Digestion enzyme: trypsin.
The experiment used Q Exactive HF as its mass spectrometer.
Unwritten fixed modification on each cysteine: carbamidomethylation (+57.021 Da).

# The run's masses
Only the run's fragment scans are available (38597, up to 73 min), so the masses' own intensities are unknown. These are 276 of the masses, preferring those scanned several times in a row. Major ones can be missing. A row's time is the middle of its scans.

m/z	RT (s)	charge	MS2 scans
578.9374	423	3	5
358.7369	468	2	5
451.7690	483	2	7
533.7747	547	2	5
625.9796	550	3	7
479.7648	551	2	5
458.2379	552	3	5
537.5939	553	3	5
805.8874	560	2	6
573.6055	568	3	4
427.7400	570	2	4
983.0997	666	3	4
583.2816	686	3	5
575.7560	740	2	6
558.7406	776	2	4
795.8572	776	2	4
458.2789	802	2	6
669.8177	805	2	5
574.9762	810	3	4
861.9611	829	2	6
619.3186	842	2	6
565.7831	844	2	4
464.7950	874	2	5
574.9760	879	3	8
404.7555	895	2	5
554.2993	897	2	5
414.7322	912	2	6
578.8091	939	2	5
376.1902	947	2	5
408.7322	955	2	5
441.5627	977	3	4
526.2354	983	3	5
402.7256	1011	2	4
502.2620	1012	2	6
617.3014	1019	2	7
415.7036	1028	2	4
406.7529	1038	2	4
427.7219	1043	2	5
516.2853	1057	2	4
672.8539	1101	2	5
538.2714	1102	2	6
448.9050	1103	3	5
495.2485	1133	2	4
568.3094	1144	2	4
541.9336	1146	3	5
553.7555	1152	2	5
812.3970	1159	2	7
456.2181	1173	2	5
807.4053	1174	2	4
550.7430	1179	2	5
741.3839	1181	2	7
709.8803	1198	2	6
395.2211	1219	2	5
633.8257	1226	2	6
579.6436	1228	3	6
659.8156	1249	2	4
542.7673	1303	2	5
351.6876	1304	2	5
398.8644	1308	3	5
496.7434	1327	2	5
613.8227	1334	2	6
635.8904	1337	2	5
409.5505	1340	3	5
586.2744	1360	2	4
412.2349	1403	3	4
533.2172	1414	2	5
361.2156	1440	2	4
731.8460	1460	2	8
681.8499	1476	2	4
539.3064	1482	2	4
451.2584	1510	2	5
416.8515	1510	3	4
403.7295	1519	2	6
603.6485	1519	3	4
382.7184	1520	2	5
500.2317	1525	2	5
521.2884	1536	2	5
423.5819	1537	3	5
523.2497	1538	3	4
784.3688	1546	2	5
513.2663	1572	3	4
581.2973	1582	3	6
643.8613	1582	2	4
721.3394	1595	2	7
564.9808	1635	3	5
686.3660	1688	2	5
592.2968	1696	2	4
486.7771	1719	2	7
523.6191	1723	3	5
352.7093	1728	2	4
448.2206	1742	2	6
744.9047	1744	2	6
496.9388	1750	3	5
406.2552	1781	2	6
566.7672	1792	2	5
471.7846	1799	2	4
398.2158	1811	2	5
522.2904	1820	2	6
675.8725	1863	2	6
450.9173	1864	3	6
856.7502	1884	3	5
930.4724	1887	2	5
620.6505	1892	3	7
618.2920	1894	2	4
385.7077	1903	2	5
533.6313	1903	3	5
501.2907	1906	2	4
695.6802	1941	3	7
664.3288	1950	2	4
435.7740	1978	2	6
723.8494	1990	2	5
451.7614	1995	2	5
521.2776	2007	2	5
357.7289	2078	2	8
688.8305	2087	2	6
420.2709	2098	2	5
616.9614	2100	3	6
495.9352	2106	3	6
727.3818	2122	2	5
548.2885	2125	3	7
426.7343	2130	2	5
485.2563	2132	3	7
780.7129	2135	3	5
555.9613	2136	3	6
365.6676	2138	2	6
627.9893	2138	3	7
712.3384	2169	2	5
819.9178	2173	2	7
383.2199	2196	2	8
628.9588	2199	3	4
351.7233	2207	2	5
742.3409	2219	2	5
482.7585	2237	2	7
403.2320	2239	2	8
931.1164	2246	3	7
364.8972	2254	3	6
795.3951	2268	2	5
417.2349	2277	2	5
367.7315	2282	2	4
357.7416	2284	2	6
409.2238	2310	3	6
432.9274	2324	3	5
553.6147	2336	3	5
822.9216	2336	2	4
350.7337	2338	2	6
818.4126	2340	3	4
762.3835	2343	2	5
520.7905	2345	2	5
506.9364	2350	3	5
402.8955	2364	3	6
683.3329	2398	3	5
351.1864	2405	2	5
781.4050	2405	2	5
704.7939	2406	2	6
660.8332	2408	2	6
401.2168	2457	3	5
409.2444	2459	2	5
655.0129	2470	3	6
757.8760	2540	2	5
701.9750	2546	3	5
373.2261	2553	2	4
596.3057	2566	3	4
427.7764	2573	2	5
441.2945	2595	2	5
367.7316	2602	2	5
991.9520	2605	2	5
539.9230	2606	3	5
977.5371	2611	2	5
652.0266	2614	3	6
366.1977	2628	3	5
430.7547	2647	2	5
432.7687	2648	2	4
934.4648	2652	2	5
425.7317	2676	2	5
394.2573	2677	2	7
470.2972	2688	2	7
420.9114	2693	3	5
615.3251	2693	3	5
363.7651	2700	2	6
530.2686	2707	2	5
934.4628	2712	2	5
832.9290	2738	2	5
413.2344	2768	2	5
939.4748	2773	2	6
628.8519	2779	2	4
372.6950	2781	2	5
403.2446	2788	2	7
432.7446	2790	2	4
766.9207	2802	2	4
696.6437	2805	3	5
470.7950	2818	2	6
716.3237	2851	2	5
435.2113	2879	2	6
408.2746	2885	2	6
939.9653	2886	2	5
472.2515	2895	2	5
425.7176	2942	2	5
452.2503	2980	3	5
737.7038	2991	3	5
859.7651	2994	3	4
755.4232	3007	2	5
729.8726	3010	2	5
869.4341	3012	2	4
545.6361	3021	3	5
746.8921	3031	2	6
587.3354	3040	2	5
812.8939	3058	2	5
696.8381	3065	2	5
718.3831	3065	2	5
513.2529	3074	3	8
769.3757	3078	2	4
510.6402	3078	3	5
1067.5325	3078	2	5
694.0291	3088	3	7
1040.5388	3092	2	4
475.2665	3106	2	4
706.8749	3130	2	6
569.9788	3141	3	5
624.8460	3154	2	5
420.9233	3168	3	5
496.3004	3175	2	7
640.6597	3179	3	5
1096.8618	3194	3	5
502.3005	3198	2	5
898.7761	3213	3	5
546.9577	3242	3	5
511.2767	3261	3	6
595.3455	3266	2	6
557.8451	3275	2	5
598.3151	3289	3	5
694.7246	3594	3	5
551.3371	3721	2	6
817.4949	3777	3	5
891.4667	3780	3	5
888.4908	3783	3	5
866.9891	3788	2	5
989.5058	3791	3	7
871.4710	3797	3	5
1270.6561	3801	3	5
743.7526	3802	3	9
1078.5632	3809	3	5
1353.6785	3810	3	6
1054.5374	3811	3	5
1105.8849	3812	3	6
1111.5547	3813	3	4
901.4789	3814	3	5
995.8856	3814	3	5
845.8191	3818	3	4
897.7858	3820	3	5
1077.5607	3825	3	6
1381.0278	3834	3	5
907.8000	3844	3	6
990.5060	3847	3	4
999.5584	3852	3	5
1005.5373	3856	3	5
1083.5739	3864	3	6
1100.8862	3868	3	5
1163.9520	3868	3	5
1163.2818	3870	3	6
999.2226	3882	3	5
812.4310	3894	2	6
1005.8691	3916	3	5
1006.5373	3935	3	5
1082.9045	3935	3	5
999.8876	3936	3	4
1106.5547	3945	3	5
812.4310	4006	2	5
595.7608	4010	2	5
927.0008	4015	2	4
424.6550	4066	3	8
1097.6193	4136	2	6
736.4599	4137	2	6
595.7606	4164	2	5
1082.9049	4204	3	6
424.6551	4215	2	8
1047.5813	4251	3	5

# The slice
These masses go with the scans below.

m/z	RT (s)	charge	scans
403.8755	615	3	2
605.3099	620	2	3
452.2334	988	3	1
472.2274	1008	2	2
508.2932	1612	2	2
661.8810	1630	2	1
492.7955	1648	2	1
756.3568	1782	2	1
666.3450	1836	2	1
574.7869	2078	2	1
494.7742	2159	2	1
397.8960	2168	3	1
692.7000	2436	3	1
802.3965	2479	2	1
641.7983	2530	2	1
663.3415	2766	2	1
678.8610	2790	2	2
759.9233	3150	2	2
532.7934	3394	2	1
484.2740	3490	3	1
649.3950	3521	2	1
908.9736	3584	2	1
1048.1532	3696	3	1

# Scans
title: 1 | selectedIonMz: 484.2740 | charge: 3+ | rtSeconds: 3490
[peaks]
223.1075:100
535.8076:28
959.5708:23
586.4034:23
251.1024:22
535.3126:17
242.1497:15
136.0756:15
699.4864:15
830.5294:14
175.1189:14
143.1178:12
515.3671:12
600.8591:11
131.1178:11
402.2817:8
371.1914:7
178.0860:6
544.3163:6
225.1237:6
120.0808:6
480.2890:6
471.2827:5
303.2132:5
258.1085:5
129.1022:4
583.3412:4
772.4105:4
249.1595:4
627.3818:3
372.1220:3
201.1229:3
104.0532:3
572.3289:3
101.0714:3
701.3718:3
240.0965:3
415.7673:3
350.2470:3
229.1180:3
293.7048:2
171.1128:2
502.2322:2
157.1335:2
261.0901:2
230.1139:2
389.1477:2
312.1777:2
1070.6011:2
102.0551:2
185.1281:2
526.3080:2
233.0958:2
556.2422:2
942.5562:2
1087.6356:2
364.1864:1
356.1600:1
Peak assignments:
* 175.12 = y1
* 303.21 = y2
* 402.28 = y3
* 515.37 = y4
* 586.40 = y5
* 293.70 = y5^2
* 699.49 = y6
* 350.25 = y6^2
* 830.53 = y7
* 415.77 = y7^2
* 959.57 = y8
* 480.29 = y8^2
* 1087.64 = y9
* 544.32 = y9^2
* 600.86 = y10^2
* 251.10 = b2
* 364.19 = b3
* 471.28 = y8-H2O^2
* 1070.60 = y9-NH3
* 535.31 = y9-H2O^2
* 535.81 = y9-NH3^2
* 223.11 = a2
* 157.13 = internal LA-CO
* 185.13 = internal LA
* 230.11 = internal QE-CO
* 233.10 = internal EM-CO
* 240.10 = internal QE-H2O
* 242.15 = internal LQ
* 258.11 = internal QE
* 261.09 = internal EM
* 371.19 = internal LQE
* 389.15 = internal QEM
* 502.23 = internal LQEM
* 101.07 = imm Q
* 102.06 = imm E
* 104.05 = imm M
* 136.08 = imm Y
Peptide: SYLQEMLALVKR (confidence 0.99)

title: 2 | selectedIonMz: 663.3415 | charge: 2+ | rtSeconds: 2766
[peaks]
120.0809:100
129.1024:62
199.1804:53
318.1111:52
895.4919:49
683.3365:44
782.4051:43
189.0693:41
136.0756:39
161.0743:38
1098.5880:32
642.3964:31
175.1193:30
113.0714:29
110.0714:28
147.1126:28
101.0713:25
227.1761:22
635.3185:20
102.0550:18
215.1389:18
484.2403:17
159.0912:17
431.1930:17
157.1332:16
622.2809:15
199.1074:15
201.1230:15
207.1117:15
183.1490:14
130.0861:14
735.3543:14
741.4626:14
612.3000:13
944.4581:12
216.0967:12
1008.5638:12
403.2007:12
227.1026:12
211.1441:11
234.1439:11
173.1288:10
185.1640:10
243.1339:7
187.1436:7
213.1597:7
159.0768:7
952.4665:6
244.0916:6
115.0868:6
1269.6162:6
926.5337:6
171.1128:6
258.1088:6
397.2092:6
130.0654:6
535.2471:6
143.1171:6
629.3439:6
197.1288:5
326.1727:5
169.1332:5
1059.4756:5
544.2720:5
Peak assignments:
* 147.11 = y1
* 234.14 = y2
* 397.21 = y3
* 484.24 = y4
* 612.30 = y5
* 683.34 = y6
* 782.41 = y7
* 895.49 = y8
* 1008.56 = y9
* 189.07 = b2
* 318.11 = b3
* 431.19 = b4
* 544.27 = b5
* 129.10 = y1-H2O
* 130.09 = y1-NH3
* 161.07 = a2
* 403.20 = a4
* 101.07 = imm Q
* 102.06 = imm E
* 136.08 = imm Y
Peptide: GMELLVAQSYSK (confidence 0.99)

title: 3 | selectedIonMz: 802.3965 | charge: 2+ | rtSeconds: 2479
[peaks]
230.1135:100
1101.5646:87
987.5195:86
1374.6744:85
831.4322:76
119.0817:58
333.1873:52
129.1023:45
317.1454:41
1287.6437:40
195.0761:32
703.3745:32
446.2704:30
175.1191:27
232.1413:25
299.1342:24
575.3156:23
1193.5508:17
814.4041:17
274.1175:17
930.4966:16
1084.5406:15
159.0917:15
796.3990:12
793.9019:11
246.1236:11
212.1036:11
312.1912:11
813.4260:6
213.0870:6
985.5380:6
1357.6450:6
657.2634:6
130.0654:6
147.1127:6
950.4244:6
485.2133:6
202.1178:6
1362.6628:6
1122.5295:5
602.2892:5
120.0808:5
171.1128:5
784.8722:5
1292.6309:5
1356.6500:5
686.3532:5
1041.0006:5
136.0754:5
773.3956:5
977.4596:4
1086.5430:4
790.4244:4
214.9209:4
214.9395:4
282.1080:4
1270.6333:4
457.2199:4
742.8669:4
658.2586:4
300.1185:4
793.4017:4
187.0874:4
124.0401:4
Peak assignments:
* 175.12 = y1
* 232.14 = y2
* 333.19 = y3
* 446.27 = y4
* 930.50 = y8
* 987.52 = y9
* 1101.56 = y10
* 1287.64 = y11
* 1374.67 = y12
* 230.11 = b2
* 317.15 = b3
* 1084.54 = y10-NH3
* 1357.65 = y12-NH3
* 742.87 = y13-H2O^2
* 212.10 = b2-H2O
* 213.09 = b2-NH3
* 299.13 = b3-H2O
* 300.12 = b3-NH3
* 485.21 = b4-H2O
* 657.26 = b6-NH3
* 202.12 = a2
* 171.11 = internal GI
* 246.12 = internal SW-CO
* 274.12 = internal SW
* 159.09 = imm W
Peptide: TQSWNGIQQDITGR (confidence 0.99)

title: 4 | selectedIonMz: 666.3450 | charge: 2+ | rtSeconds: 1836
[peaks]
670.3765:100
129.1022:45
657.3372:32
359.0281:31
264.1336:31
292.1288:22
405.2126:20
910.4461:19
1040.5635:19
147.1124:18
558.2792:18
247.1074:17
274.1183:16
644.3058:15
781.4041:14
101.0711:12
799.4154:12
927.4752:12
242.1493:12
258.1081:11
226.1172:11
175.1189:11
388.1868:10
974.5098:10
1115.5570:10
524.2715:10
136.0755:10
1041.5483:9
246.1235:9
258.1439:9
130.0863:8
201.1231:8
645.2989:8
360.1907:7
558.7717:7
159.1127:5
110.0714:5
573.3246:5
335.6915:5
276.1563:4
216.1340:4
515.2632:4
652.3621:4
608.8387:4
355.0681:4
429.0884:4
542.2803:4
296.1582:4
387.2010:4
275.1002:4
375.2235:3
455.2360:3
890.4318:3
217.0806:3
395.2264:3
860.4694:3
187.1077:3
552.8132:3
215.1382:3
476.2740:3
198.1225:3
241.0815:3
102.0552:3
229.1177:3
Peak assignments:
* 147.11 = y1
* 276.16 = y2
* 375.22 = y3
* 476.27 = y4
* 573.32 = y5
* 670.38 = y6
* 335.69 = y6^2
* 799.42 = y7
* 927.48 = y8
* 1040.56 = y9
* 292.13 = b2
* 405.21 = b3
* 129.10 = y1-H2O
* 130.09 = y1-NH3
* 258.14 = y2-H2O
* 652.36 = y6-H2O
* 781.40 = y7-H2O
* 910.45 = y8-NH3
* 455.24 = y8-H2O^2
* 274.12 = b2-H2O
* 275.10 = b2-NH3
* 387.20 = b3-H2O
* 388.19 = b3-NH3
* 515.26 = b4-H2O
* 644.31 = b5-H2O
* 101.07 = a1
* 264.13 = a2
* 657.34 = precursor-H2O^2
* 201.12 = internal TV
* 229.12 = internal VE
* 242.15 = internal IQ
* 258.11 = internal QE
* 296.16 = internal PPT
* 395.23 = internal PPTV
* 524.27 = internal PPTVE
* 102.06 = imm E
* 136.08 = imm Y
Peptide: QYIQEPPTVEK (confidence 0.99)

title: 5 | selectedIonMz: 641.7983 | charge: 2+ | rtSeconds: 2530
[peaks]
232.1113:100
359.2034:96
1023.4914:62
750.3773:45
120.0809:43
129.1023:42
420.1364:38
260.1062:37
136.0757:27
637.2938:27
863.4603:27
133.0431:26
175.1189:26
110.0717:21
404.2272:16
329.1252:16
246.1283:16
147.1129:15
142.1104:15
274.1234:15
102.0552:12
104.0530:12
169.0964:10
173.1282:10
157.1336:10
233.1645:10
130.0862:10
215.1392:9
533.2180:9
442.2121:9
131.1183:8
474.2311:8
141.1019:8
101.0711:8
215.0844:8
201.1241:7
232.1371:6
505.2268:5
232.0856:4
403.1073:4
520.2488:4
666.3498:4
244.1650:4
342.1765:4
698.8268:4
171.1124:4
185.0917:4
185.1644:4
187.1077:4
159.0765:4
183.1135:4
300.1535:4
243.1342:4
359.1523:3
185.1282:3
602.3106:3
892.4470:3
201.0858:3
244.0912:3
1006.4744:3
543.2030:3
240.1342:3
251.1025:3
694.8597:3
Peak assignments:
* 175.12 = y1
* 359.20 = y3
* 474.23 = y4
* 637.29 = y5
* 750.38 = y6
* 863.46 = y7
* 1023.49 = y8
* 260.11 = b2
* 420.14 = b3
* 533.22 = b4
* 342.18 = y3-NH3
* 1006.47 = y8-NH3
* 133.04 = a1
* 232.11 = a2
* 505.23 = a4
* 185.09 = internal PS
* 246.13 = internal CI-CO
* 274.12 = internal CI
* 136.08 = imm Y
Peptide: CVCIIYDPSR (confidence 0.99)

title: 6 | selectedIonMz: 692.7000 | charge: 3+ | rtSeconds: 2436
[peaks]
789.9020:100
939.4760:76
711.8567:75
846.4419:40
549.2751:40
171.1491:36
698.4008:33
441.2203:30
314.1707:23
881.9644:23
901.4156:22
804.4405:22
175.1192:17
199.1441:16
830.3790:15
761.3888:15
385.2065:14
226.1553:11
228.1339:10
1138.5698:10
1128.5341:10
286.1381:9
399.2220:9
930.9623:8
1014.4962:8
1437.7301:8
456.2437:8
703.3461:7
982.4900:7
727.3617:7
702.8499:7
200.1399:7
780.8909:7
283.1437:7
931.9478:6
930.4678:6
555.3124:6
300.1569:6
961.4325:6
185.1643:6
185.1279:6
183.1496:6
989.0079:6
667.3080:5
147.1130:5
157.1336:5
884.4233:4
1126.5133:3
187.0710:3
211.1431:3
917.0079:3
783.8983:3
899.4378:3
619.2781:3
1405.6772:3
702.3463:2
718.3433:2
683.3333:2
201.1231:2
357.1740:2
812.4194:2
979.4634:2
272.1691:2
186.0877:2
Peak assignments:
* 175.12 = y1
* 441.22 = y3
* 884.42 = y8
* 549.28 = y10^2
* 711.86 = y13^2
* 761.39 = y14^2
* 789.90 = y15^2
* 846.44 = y16^2
* 881.96 = y17^2
* 939.48 = y18^2
* 989.01 = y19^2
* 199.14 = b2
* 314.17 = b3
* 385.21 = b4
* 555.31 = b6
* 1405.68 = y13-NH3
* 702.85 = y13-H2O^2
* 703.35 = y13-NH3^2
* 780.89 = y15-H2O^2
* 930.47 = y18-H2O^2
* 930.96 = y18-NH3^2
* 171.15 = a2
* 157.13 = internal AL-CO
* 183.15 = internal PI-CO
* 185.13 = internal AL
* 187.07 = internal DA
* 201.12 = internal LS
* 211.14 = internal PI
* 286.14 = internal VDA
* 300.16 = internal DAL
* 357.17 = internal DALG
* 399.22 = internal VDAL
Peptide: VVDALGVPIDGRGALSDHER (confidence 0.99)

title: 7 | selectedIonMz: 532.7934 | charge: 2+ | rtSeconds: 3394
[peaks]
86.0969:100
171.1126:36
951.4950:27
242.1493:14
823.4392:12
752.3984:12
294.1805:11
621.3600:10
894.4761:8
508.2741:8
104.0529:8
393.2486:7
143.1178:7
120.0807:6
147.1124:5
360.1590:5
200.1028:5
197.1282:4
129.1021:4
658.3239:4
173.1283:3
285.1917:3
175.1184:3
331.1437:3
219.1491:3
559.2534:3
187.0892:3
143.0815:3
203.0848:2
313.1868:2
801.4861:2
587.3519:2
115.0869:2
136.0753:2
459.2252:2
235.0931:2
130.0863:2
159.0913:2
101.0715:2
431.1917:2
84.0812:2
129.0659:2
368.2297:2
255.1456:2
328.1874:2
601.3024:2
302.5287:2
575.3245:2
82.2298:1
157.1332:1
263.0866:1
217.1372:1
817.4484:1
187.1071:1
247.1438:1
Peak assignments:
* 147.11 = y1
* 294.18 = y2
* 393.25 = y3
* 508.27 = y4
* 621.36 = y5
* 752.40 = y6
* 823.44 = y7
* 894.48 = y8
* 951.50 = y9
* 171.11 = b2
* 242.15 = b3
* 313.19 = b4
* 129.10 = y1-H2O
* 130.09 = y1-NH3
* 143.12 = a2
* 285.19 = a4
* 101.07 = internal GA-CO
* 115.09 = internal AA-CO
* 129.07 = internal GA
* 143.08 = internal AA
* 200.10 = internal GAA
* 203.08 = internal AM
* 219.15 = internal VF-CO
* 247.14 = internal VF
* 328.19 = internal LDV
* 331.14 = internal GAAM
* 360.16 = internal MLD
* 431.19 = internal AMLD
* 459.23 = internal MLDV
* 84.08 = imm K-NH3
* 86.10 = imm L/I
* 104.05 = imm M
* 120.08 = imm F
Peptide: IGAAMLDVFK (confidence 0.99)

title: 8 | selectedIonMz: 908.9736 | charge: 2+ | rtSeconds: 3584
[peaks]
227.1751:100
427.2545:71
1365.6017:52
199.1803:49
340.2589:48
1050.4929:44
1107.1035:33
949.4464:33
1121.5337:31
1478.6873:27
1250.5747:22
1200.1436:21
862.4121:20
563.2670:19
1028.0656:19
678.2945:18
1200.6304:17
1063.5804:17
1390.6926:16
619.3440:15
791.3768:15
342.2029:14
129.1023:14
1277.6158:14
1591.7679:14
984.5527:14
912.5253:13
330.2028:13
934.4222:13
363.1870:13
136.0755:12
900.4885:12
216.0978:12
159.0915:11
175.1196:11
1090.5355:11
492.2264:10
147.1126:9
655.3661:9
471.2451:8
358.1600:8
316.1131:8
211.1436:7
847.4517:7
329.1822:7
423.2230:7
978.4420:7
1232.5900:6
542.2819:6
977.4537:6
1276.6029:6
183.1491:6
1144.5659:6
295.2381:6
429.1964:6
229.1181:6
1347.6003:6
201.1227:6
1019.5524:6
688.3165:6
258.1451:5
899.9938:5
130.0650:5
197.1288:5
Peak assignments:
* 330.20 = y3
* 427.25 = y4
* 977.45 = b9
* 1090.54 = b10
* 1276.60 = b11
* 984.55 = y8-H2O
* 136.08 = imm Y
* 159.09 = imm W
* 1277.62 = b11 iso1
Peptide: AGYVQTHGYIWIPPTL selected as M+1 (confidence 0.55)

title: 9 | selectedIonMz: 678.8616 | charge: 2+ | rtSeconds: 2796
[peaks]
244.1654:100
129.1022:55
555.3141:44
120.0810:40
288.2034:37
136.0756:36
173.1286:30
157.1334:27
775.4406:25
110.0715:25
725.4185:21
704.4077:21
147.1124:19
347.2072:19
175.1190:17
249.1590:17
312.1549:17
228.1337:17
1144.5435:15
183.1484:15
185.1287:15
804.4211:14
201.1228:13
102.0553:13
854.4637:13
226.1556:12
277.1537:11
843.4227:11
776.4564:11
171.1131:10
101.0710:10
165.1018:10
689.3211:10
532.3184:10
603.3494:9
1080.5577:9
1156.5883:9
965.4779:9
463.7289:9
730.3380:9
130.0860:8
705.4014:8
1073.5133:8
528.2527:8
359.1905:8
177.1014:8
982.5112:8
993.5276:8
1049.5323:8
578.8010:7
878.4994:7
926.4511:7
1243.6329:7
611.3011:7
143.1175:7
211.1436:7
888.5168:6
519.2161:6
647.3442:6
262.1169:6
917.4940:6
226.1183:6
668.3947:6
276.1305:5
Peak assignments:
* 147.11 = y1
* 244.17 = y2
* 359.19 = y3
* 668.39 = y6
* 725.42 = y7
* 854.46 = y8
* 982.51 = y9
* 1243.63 = y12
* 171.11 = b2
* 228.13 = b3
* 689.32 = b7
* 129.10 = y1-H2O
* 130.09 = y1-NH3
* 226.16 = y2-H2O
* 965.48 = y9-NH3
* 143.12 = a2
* 262.12 = internal GGF
* 101.07 = imm Q
* 102.06 = imm E
* 120.08 = imm F
Peptide: LGGFQEGVPIDPK (confidence 0.99)

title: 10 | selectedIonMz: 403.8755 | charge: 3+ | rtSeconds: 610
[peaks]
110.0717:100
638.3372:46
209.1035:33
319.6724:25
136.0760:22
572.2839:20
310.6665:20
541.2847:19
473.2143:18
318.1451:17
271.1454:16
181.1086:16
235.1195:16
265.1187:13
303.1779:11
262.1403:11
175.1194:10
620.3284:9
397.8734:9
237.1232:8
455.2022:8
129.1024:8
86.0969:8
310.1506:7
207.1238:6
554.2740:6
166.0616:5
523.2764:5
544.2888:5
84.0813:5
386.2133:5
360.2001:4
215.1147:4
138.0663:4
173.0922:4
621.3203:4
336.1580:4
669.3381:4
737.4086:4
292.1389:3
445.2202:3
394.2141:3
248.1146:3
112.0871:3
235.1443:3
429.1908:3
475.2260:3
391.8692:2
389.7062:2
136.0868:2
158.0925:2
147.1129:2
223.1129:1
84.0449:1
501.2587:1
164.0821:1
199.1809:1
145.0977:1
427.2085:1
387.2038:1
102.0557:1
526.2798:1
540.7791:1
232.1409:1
Peak assignments:
* 175.12 = y1
* 232.14 = y2
* 303.18 = y3
* 541.28 = y5
* 271.15 = y5^2
* 638.34 = y6
* 319.67 = y6^2
* 737.41 = y7
* 501.26 = y9^2
* 209.10 = b2
* 310.15 = b3
* 473.21 = b4
* 572.28 = b5
* 669.34 = b6
* 158.09 = y1-NH3
* 215.11 = y2-NH3
* 386.21 = y4-H2O
* 523.28 = y5-H2O
* 262.14 = y5-H2O^2
* 620.33 = y6-H2O
* 310.67 = y6-H2O^2
* 360.20 = y7-H2O^2
* 292.14 = b3-H2O
* 455.20 = b4-H2O
* 554.27 = b5-H2O
* 445.22 = b8-H2O^2
* 181.11 = a2
* 544.29 = a5
* 397.87 = precursor-H2O^3
* 145.10 = internal AT-CO
* 173.09 = internal AT
* 207.12 = internal PH-CO
* 235.12 = internal PH
* 237.12 = internal TY-CO
* 265.12 = internal TY
* 318.15 = internal ATY-H2O
* 336.16 = internal ATY
* 110.07 = imm H
* 112.09 = imm R-NH3
* 136.08 = imm Y
Peptide: HATYVPHTAGR (confidence 0.99)

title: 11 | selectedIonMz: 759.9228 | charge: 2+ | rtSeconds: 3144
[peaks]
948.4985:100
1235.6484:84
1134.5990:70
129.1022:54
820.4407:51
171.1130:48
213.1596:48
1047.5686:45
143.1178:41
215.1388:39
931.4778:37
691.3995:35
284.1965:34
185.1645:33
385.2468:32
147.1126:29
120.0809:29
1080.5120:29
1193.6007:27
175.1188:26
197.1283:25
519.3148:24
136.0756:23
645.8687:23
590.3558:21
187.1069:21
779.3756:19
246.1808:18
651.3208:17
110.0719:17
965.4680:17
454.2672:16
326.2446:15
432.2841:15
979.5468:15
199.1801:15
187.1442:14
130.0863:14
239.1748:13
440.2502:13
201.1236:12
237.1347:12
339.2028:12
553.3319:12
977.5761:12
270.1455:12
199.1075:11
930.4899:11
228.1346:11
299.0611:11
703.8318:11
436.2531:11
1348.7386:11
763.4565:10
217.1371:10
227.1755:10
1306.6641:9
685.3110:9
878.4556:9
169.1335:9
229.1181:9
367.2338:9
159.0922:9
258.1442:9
Peak assignments:
* 147.11 = y1
* 246.18 = y2
* 432.28 = y4
* 820.44 = y8
* 948.50 = y9
* 1047.57 = y10
* 1134.60 = y11
* 1235.65 = y12
* 1348.74 = y13
* 171.11 = b2
* 284.20 = b3
* 385.25 = b4
* 129.10 = y1-H2O
* 130.09 = y1-NH3
* 930.49 = y9-H2O
* 931.48 = y9-NH3
* 367.23 = b4-H2O
* 454.27 = b5-H2O
* 553.33 = b6-H2O
* 143.12 = a2
* 187.11 = internal SV
* 187.14 = internal LT-CO
* 197.13 = internal LT-H2O
* 199.18 = internal IL-CO
* 215.14 = internal LT
* 227.18 = internal IL
* 228.13 = internal VQ
Peptide: GILTSVQDTATSVVK (confidence 0.99)

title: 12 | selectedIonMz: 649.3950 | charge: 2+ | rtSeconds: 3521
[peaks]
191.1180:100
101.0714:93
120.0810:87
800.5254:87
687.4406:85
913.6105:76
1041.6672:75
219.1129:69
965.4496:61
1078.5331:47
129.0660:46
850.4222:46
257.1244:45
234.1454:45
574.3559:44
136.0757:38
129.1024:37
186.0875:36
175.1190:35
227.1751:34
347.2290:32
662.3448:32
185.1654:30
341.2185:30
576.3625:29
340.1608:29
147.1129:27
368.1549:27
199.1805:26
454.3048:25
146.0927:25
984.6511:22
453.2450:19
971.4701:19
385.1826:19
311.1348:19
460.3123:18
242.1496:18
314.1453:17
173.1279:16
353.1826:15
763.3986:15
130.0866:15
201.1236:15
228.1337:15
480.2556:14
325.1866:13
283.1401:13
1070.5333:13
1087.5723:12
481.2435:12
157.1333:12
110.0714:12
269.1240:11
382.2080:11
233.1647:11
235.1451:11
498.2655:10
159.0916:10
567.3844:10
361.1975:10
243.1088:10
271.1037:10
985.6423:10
Peak assignments:
* 147.11 = y1
* 234.15 = y2
* 347.23 = y3
* 460.31 = y4
* 574.36 = y5
* 687.44 = y6
* 800.53 = y7
* 913.61 = y8
* 984.65 = y9
* 1041.67 = y10
* 129.07 = b2
* 257.12 = b3
* 314.15 = b4
* 385.18 = b5
* 498.27 = b6
* 129.10 = y1-H2O
* 130.09 = y1-NH3
* 576.36 = y11-H2O^2
* 368.15 = b5-NH3
* 480.26 = b6-H2O
* 481.24 = b6-NH3
* 101.07 = a2
* 173.13 = internal LS-CO
* 186.09 = internal GQ
* 199.18 = internal LL-CO
* 201.12 = internal LS
* 227.18 = internal LL
* 228.13 = internal LN
* 242.15 = internal GAL
* 243.11 = internal GQG
* 341.22 = internal LLN
* 454.30 = internal LLLN
Peptide: AGQGALLLNILSK (confidence 0.99)

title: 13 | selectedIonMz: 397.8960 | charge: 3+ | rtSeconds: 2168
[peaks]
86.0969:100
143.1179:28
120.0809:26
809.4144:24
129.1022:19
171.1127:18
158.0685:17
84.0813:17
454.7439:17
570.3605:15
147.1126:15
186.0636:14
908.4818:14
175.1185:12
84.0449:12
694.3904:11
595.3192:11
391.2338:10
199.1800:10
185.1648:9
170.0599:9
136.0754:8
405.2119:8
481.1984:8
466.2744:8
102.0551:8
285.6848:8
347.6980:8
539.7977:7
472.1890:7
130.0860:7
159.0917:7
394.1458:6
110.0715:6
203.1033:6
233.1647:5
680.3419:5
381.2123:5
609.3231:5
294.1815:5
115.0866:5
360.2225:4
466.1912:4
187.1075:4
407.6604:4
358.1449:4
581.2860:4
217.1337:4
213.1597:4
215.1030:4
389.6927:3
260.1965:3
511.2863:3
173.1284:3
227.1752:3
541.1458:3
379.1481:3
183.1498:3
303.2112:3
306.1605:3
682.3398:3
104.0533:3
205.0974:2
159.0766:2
Peak assignments:
* 175.12 = y1
* 303.21 = y2
* 466.27 = y3
* 595.32 = y4
* 694.39 = y5
* 347.70 = y5^2
* 809.41 = y6
* 405.21 = y6^2
* 908.48 = y7
* 454.74 = y7^2
* 511.29 = y8^2
* 539.80 = y9^2
* 171.11 = b2
* 143.12 = a2
* 185.16 = internal IV-CO
* 187.11 = internal VD-CO
* 213.16 = internal IV
* 215.10 = internal VD
* 84.04 = imm E-H2O
* 84.08 = imm K-NH3
* 86.10 = imm L/I
* 102.06 = imm E
* 136.08 = imm Y
Peptide: LGIVDVEYKR (confidence 0.99)

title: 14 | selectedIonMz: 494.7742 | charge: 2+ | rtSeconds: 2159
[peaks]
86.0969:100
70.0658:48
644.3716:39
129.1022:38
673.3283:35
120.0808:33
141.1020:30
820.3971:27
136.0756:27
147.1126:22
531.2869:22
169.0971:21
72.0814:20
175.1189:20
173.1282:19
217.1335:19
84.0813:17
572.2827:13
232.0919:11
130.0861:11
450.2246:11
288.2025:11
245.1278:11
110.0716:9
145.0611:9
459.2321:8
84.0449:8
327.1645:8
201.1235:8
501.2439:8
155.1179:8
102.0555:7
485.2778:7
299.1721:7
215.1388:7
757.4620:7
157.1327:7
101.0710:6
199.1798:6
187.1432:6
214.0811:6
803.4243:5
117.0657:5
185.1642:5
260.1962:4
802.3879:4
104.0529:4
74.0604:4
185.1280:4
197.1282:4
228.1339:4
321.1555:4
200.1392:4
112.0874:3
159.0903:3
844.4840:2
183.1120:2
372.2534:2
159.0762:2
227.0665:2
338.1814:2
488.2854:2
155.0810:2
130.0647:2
Peak assignments:
* 175.12 = y1
* 288.20 = y2
* 531.29 = y4
* 644.37 = y5
* 757.46 = y6
* 844.48 = y7
* 145.06 = b2
* 232.09 = b3
* 214.08 = b3-H2O
* 327.16 = b4-H2O
* 117.07 = a2
* 84.04 = imm E-H2O
* 86.10 = imm L/I
* 102.06 = imm E
* 112.09 = imm R-NH3
Peptide: SGSIINEIR (confidence 0.99)

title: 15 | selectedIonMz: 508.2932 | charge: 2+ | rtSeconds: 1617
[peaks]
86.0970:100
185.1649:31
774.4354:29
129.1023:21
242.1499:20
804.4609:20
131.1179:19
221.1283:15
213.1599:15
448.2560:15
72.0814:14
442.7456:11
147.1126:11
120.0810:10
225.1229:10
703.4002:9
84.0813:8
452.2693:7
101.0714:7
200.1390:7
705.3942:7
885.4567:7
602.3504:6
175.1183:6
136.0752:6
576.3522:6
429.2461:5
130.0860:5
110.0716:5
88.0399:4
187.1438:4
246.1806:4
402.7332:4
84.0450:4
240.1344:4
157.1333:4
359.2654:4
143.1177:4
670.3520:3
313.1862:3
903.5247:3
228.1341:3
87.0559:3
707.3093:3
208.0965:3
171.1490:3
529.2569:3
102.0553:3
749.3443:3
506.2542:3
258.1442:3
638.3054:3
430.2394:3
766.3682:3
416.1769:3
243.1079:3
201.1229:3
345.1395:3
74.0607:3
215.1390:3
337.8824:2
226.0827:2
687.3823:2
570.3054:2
Peak assignments:
* 147.11 = y1
* 246.18 = y2
* 359.27 = y3
* 602.35 = y6
* 703.40 = y7
* 774.44 = y8
* 242.15 = b2
* 313.19 = b3
* 129.10 = y1-H2O
* 130.09 = y1-NH3
* 442.75 = y9-H2O^2
* 225.12 = b2-NH3
* 185.16 = internal IV-CO
* 213.16 = internal IV
* 345.14 = internal TGAD
* 72.08 = imm V
* 74.06 = imm T
* 84.05 = imm Q-NH3
* 84.08 = imm K-NH3
* 86.10 = imm L/I
* 88.04 = imm D
* 101.07 = imm Q
Peptide: IQATGADIVK (confidence 0.99)

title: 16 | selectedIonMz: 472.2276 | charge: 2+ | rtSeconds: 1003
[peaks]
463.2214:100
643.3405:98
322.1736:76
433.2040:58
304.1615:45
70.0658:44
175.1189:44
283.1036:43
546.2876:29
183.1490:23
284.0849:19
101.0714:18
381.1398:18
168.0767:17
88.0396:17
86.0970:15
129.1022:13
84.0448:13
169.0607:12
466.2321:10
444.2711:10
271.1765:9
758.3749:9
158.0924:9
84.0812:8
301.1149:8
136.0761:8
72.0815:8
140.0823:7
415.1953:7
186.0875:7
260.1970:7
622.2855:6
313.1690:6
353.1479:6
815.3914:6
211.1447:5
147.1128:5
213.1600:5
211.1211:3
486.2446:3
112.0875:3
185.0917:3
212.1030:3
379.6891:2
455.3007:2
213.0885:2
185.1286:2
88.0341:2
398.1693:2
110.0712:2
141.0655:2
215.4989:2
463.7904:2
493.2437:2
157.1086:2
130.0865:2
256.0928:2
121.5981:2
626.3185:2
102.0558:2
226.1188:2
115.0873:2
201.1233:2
Peak assignments:
* 175.12 = y1
* 304.16 = y2
* 433.20 = y3
* 546.29 = y4
* 643.34 = y5
* 322.17 = y5^2
* 758.37 = y6
* 379.69 = y6^2
* 815.39 = y7
* 186.09 = b2
* 301.11 = b3
* 398.17 = b4
* 157.11 = y1-H2O
* 415.20 = y3-H2O
* 626.32 = y5-NH3
* 313.17 = y5-H2O^2
* 168.08 = b2-H2O
* 169.06 = b2-NH3
* 283.10 = b3-H2O
* 284.08 = b3-NH3
* 381.14 = b4-NH3
* 493.24 = b5-H2O
* 622.29 = b6-H2O
* 101.07 = a1
* 158.09 = a2
* 463.22 = precursor-H2O^2
* 183.15 = internal PI-CO
* 185.09 = internal DP-CO
* 211.14 = internal PI
* 213.09 = internal DP
* 70.07 = imm P
* 84.04 = imm E-H2O
* 86.10 = imm L/I
* 88.04 = imm D
* 102.06 = imm E
* 112.09 = imm R-NH3
Peptide: QGDPIEER (confidence 0.99)

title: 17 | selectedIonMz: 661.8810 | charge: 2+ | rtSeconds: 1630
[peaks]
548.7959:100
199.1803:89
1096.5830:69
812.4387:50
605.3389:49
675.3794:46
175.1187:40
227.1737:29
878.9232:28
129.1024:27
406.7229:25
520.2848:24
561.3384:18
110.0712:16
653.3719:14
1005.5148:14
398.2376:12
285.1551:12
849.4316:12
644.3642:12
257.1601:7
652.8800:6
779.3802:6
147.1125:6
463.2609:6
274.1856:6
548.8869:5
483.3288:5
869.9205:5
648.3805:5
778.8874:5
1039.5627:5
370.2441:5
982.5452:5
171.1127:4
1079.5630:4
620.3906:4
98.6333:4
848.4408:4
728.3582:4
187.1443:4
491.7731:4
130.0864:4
Peak assignments:
* 175.12 = y1
* 274.19 = y2
* 561.34 = y5
* 675.38 = y6
* 812.44 = y7
* 406.72 = y7^2
* 463.26 = y8^2
* 982.55 = y9
* 491.77 = y9^2
* 1039.56 = y10
* 520.28 = y10^2
* 1096.58 = y11
* 548.80 = y11^2
* 605.34 = y12^2
* 227.17 = b2
* 398.24 = b5
* 648.38 = b7
* 257.16 = y2-NH3
* 1079.56 = y11-NH3
* 199.18 = a2
* 370.24 = a5
* 620.39 = a7
* 652.88 = precursor-H2O^2
* 653.37 = precursor-NH3^2
* 171.11 = internal LG
* 285.16 = internal LGGG
* 110.07 = imm H
Peptide: LLGGGLHNSTVVR (confidence 0.99)

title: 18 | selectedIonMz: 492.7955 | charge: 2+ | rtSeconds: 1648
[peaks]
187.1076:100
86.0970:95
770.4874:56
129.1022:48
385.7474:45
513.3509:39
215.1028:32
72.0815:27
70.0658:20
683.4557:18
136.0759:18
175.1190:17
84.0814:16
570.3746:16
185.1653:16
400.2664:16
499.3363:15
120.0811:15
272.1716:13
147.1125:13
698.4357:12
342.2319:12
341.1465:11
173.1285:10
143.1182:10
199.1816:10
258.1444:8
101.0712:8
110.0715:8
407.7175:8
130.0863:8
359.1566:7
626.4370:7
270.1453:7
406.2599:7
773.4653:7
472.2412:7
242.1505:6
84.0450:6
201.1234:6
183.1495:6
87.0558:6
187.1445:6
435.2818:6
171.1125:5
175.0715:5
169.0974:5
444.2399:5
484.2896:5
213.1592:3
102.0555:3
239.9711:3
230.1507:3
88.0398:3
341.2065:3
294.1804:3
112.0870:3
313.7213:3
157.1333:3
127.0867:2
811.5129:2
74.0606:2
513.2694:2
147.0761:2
Peak assignments:
* 175.12 = y1
* 272.17 = y2
* 400.27 = y3
* 513.35 = y4
* 626.44 = y5
* 313.72 = y5^2
* 683.46 = y6
* 342.23 = y6^2
* 770.49 = y7
* 385.75 = y7^2
* 435.28 = y8^2
* 215.10 = b2
* 359.16 = b4
* 472.24 = b5
* 341.15 = b4-H2O
* 88.04 = a1
* 187.11 = a2
* 143.12 = internal GI-CO
* 171.11 = internal GI
* 258.14 = internal SGI
* 70.07 = imm P
* 72.08 = imm V
* 84.08 = imm K-NH3
* 86.10 = imm L/I
* 112.09 = imm R-NH3
Peptide: DVSGIIKPR (confidence 0.99)

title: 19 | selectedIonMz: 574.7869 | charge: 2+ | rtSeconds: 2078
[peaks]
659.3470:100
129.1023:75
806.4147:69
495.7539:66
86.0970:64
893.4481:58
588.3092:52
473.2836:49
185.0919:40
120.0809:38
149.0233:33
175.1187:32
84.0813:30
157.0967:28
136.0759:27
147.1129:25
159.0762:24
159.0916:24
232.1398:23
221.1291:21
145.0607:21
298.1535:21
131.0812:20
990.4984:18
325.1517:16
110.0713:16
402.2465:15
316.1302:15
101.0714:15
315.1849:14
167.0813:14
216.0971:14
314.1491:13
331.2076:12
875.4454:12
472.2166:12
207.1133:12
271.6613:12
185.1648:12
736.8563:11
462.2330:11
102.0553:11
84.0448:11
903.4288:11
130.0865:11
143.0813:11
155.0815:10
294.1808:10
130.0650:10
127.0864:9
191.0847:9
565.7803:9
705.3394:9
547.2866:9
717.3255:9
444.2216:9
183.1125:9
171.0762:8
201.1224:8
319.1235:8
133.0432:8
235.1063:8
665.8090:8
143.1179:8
Peak assignments:
* 175.12 = y1
* 232.14 = y2
* 331.21 = y3
* 402.25 = y4
* 473.28 = y5
* 588.31 = y6
* 659.35 = y7
* 806.41 = y8
* 893.45 = y9
* 990.50 = y10
* 495.75 = y10^2
* 159.08 = b2
* 325.15 = b4-H2O
* 472.22 = b5-H2O
* 131.08 = a2
* 565.78 = precursor-H2O^2
* 127.09 = internal GP-CO
* 129.10 = internal VG-CO
* 143.08 = internal AA
* 155.08 = internal GP
* 157.10 = internal VG
* 167.08 = internal PS-H2O
* 185.09 = internal PS
* 207.11 = internal SF-CO
* 235.11 = internal SF
* 120.08 = imm F
Peptide: TGPSFADAAVGR (confidence 0.99)

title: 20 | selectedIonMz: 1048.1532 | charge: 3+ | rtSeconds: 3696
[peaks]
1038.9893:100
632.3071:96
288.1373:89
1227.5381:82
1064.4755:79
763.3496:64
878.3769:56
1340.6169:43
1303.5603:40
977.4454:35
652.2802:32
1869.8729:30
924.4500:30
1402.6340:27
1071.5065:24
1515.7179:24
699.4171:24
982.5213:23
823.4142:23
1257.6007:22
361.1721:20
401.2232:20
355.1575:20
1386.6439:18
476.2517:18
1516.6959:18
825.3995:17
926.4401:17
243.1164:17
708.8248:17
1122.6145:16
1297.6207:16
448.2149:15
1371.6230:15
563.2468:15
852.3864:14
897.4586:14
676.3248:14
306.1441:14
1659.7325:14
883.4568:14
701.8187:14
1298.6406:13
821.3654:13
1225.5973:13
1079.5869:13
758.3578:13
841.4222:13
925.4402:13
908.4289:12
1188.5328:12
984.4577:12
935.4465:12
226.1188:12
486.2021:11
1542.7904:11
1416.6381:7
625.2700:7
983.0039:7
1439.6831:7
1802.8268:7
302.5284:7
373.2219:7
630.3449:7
Peak assignments:
* 632.31 = y5
* 763.35 = y6
* 878.38 = y7
* 977.45 = y8
* 1064.48 = y9
* 1227.54 = y10
* 288.14 = b3
* 401.22 = b4
* 908.43 = b16^2
* 486.20 = internal MPQE
Peptide: GMVLP[Oxidation]FEPHSITFDEVVYSVDMPQEMK selected as M+1 (confidence 0.35); or GMVLPFEP[Oxidation]HSITFDEVVYSVDMPQEMK selected as M+1 (confidence 0.35); or GMVLPFEPH[Oxidation]SITFDEVVYSVDMPQEMK selected as M+1 (confidence 0.15)
These differ only in where the modification sits.

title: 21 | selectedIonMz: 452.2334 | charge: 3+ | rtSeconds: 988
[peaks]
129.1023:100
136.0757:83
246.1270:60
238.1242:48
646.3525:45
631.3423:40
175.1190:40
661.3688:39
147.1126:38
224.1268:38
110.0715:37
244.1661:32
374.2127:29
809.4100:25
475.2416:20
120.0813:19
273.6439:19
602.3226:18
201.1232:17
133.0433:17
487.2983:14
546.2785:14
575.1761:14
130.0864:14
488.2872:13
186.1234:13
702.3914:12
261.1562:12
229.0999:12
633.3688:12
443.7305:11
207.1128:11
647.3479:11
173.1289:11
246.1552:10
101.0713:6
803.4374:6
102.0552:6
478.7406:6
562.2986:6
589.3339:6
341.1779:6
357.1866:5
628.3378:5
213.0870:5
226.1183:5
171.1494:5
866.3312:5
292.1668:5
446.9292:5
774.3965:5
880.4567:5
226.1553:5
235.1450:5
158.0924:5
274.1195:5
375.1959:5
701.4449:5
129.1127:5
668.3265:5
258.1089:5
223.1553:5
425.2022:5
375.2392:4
Peak assignments:
* 175.12 = y1
* 375.20 = y3
* 488.29 = y4
* 589.33 = y5
* 646.35 = y6
* 809.41 = y7
* 880.46 = y8
* 475.24 = b4
* 238.12 = b4^2
* 546.28 = b5
* 273.64 = b5^2
* 158.09 = y1-NH3
* 357.19 = y3-H2O
* 628.34 = y6-H2O
* 425.20 = b8-H2O^2
* 223.16 = a2
* 102.06 = imm E
* 110.07 = imm H
* 129.11 = imm R
* 136.08 = imm Y
Peptide: HLSHAYGTLAER (confidence 0.99)

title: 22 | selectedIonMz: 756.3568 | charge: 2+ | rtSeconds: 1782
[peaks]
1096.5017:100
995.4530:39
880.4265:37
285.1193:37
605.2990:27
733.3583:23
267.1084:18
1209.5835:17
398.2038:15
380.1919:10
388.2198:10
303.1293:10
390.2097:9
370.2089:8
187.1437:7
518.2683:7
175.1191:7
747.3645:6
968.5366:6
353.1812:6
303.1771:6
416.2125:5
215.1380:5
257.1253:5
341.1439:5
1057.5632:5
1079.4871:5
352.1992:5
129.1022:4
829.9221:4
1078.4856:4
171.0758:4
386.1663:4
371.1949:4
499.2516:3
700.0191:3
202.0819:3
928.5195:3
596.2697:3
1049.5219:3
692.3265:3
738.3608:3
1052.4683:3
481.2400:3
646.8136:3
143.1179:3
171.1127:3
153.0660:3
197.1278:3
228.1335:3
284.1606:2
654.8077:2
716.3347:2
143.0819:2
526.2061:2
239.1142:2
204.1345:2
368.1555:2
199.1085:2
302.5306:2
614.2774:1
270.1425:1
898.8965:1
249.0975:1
Peak assignments:
* 175.12 = y1
* 303.18 = y3
* 390.21 = y4
* 518.27 = y5
* 605.30 = y6
* 733.36 = y7
* 880.43 = y8
* 995.45 = y9
* 1096.50 = y10
* 1209.58 = y11
* 202.08 = b3
* 303.13 = b4
* 416.21 = b5
* 716.33 = y7-NH3
* 1078.49 = y10-H2O
* 646.81 = y12-H2O^2
* 285.12 = b4-H2O
* 398.20 = b5-H2O
* 499.25 = b6-H2O
* 614.28 = b7-H2O
* 388.22 = a5
* 187.14 = internal TI-CO
* 197.13 = internal TI-H2O
* 215.14 = internal TI
* 1079.49 = y10-H2O iso1
Peptide: GGSTITDFQSQSGAR (confidence 0.99)

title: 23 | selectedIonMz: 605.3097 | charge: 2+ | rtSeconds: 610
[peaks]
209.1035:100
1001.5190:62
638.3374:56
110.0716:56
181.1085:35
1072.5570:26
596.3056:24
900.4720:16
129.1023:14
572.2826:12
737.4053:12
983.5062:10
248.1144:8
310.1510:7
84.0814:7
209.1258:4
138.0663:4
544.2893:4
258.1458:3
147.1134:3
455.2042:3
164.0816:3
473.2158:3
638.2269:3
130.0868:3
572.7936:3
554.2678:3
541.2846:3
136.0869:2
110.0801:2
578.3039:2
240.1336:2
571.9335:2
The same neutral mass as scan 10, in a different charge state and at about the same time. The peaks in common include scan 10's b2, b3, b4, b5, y5, y6 and y7.
Peak assignments:
* 541.28 = y5
* 638.34 = y6
* 737.41 = y7
* 900.47 = y8
* 1001.52 = y9
* 1072.56 = y10
* 209.10 = b2
* 310.15 = b3
* 473.22 = b4
* 572.28 = b5
* 983.51 = y9-H2O
* 455.20 = b4-H2O
* 554.27 = b5-H2O
* 181.11 = a2
* 544.29 = a5
* 596.31 = precursor-H2O^2
* 110.07 = imm H
Peptide: HATYVPHTAGR (confidence 0.99)

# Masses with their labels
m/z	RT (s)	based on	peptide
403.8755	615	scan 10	HATYVPHTAGR
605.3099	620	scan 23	HATYVPHTAGR
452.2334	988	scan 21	HLSHAYGTLAER
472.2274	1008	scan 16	QGDPIEER
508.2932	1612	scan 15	IQATGADIVK
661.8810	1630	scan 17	LLGGGLHNSTVVR
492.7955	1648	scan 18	DVSGIIKPR
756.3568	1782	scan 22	GGSTITDFQSQSGAR
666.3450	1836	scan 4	QYIQEPPTVEK
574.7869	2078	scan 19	TGPSFADAAVGR
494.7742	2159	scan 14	SGSIINEIR
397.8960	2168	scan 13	LGIVDVEYKR
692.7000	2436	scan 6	VVDALGVPIDGRGALSDHER
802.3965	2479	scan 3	TQSWNGIQQDITGR
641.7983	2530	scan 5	CVCIIYDPSR
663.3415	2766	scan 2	GMELLVAQSYSK
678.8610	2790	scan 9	LGGFQEGVPIDPK
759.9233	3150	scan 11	GILTSVQDTATSVVK
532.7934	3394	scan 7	IGAAMLDVFK
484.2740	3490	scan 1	SYLQEMLALVKR
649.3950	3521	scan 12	AGQGALLLNILSK
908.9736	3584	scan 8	AGYVQTHGYIWIPPTL selected as M+1 (uncertain)
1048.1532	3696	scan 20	GMVLP[Oxidation]FEPHSITFDEVVYSVDMPQEMK selected as M+1 (site uncertain)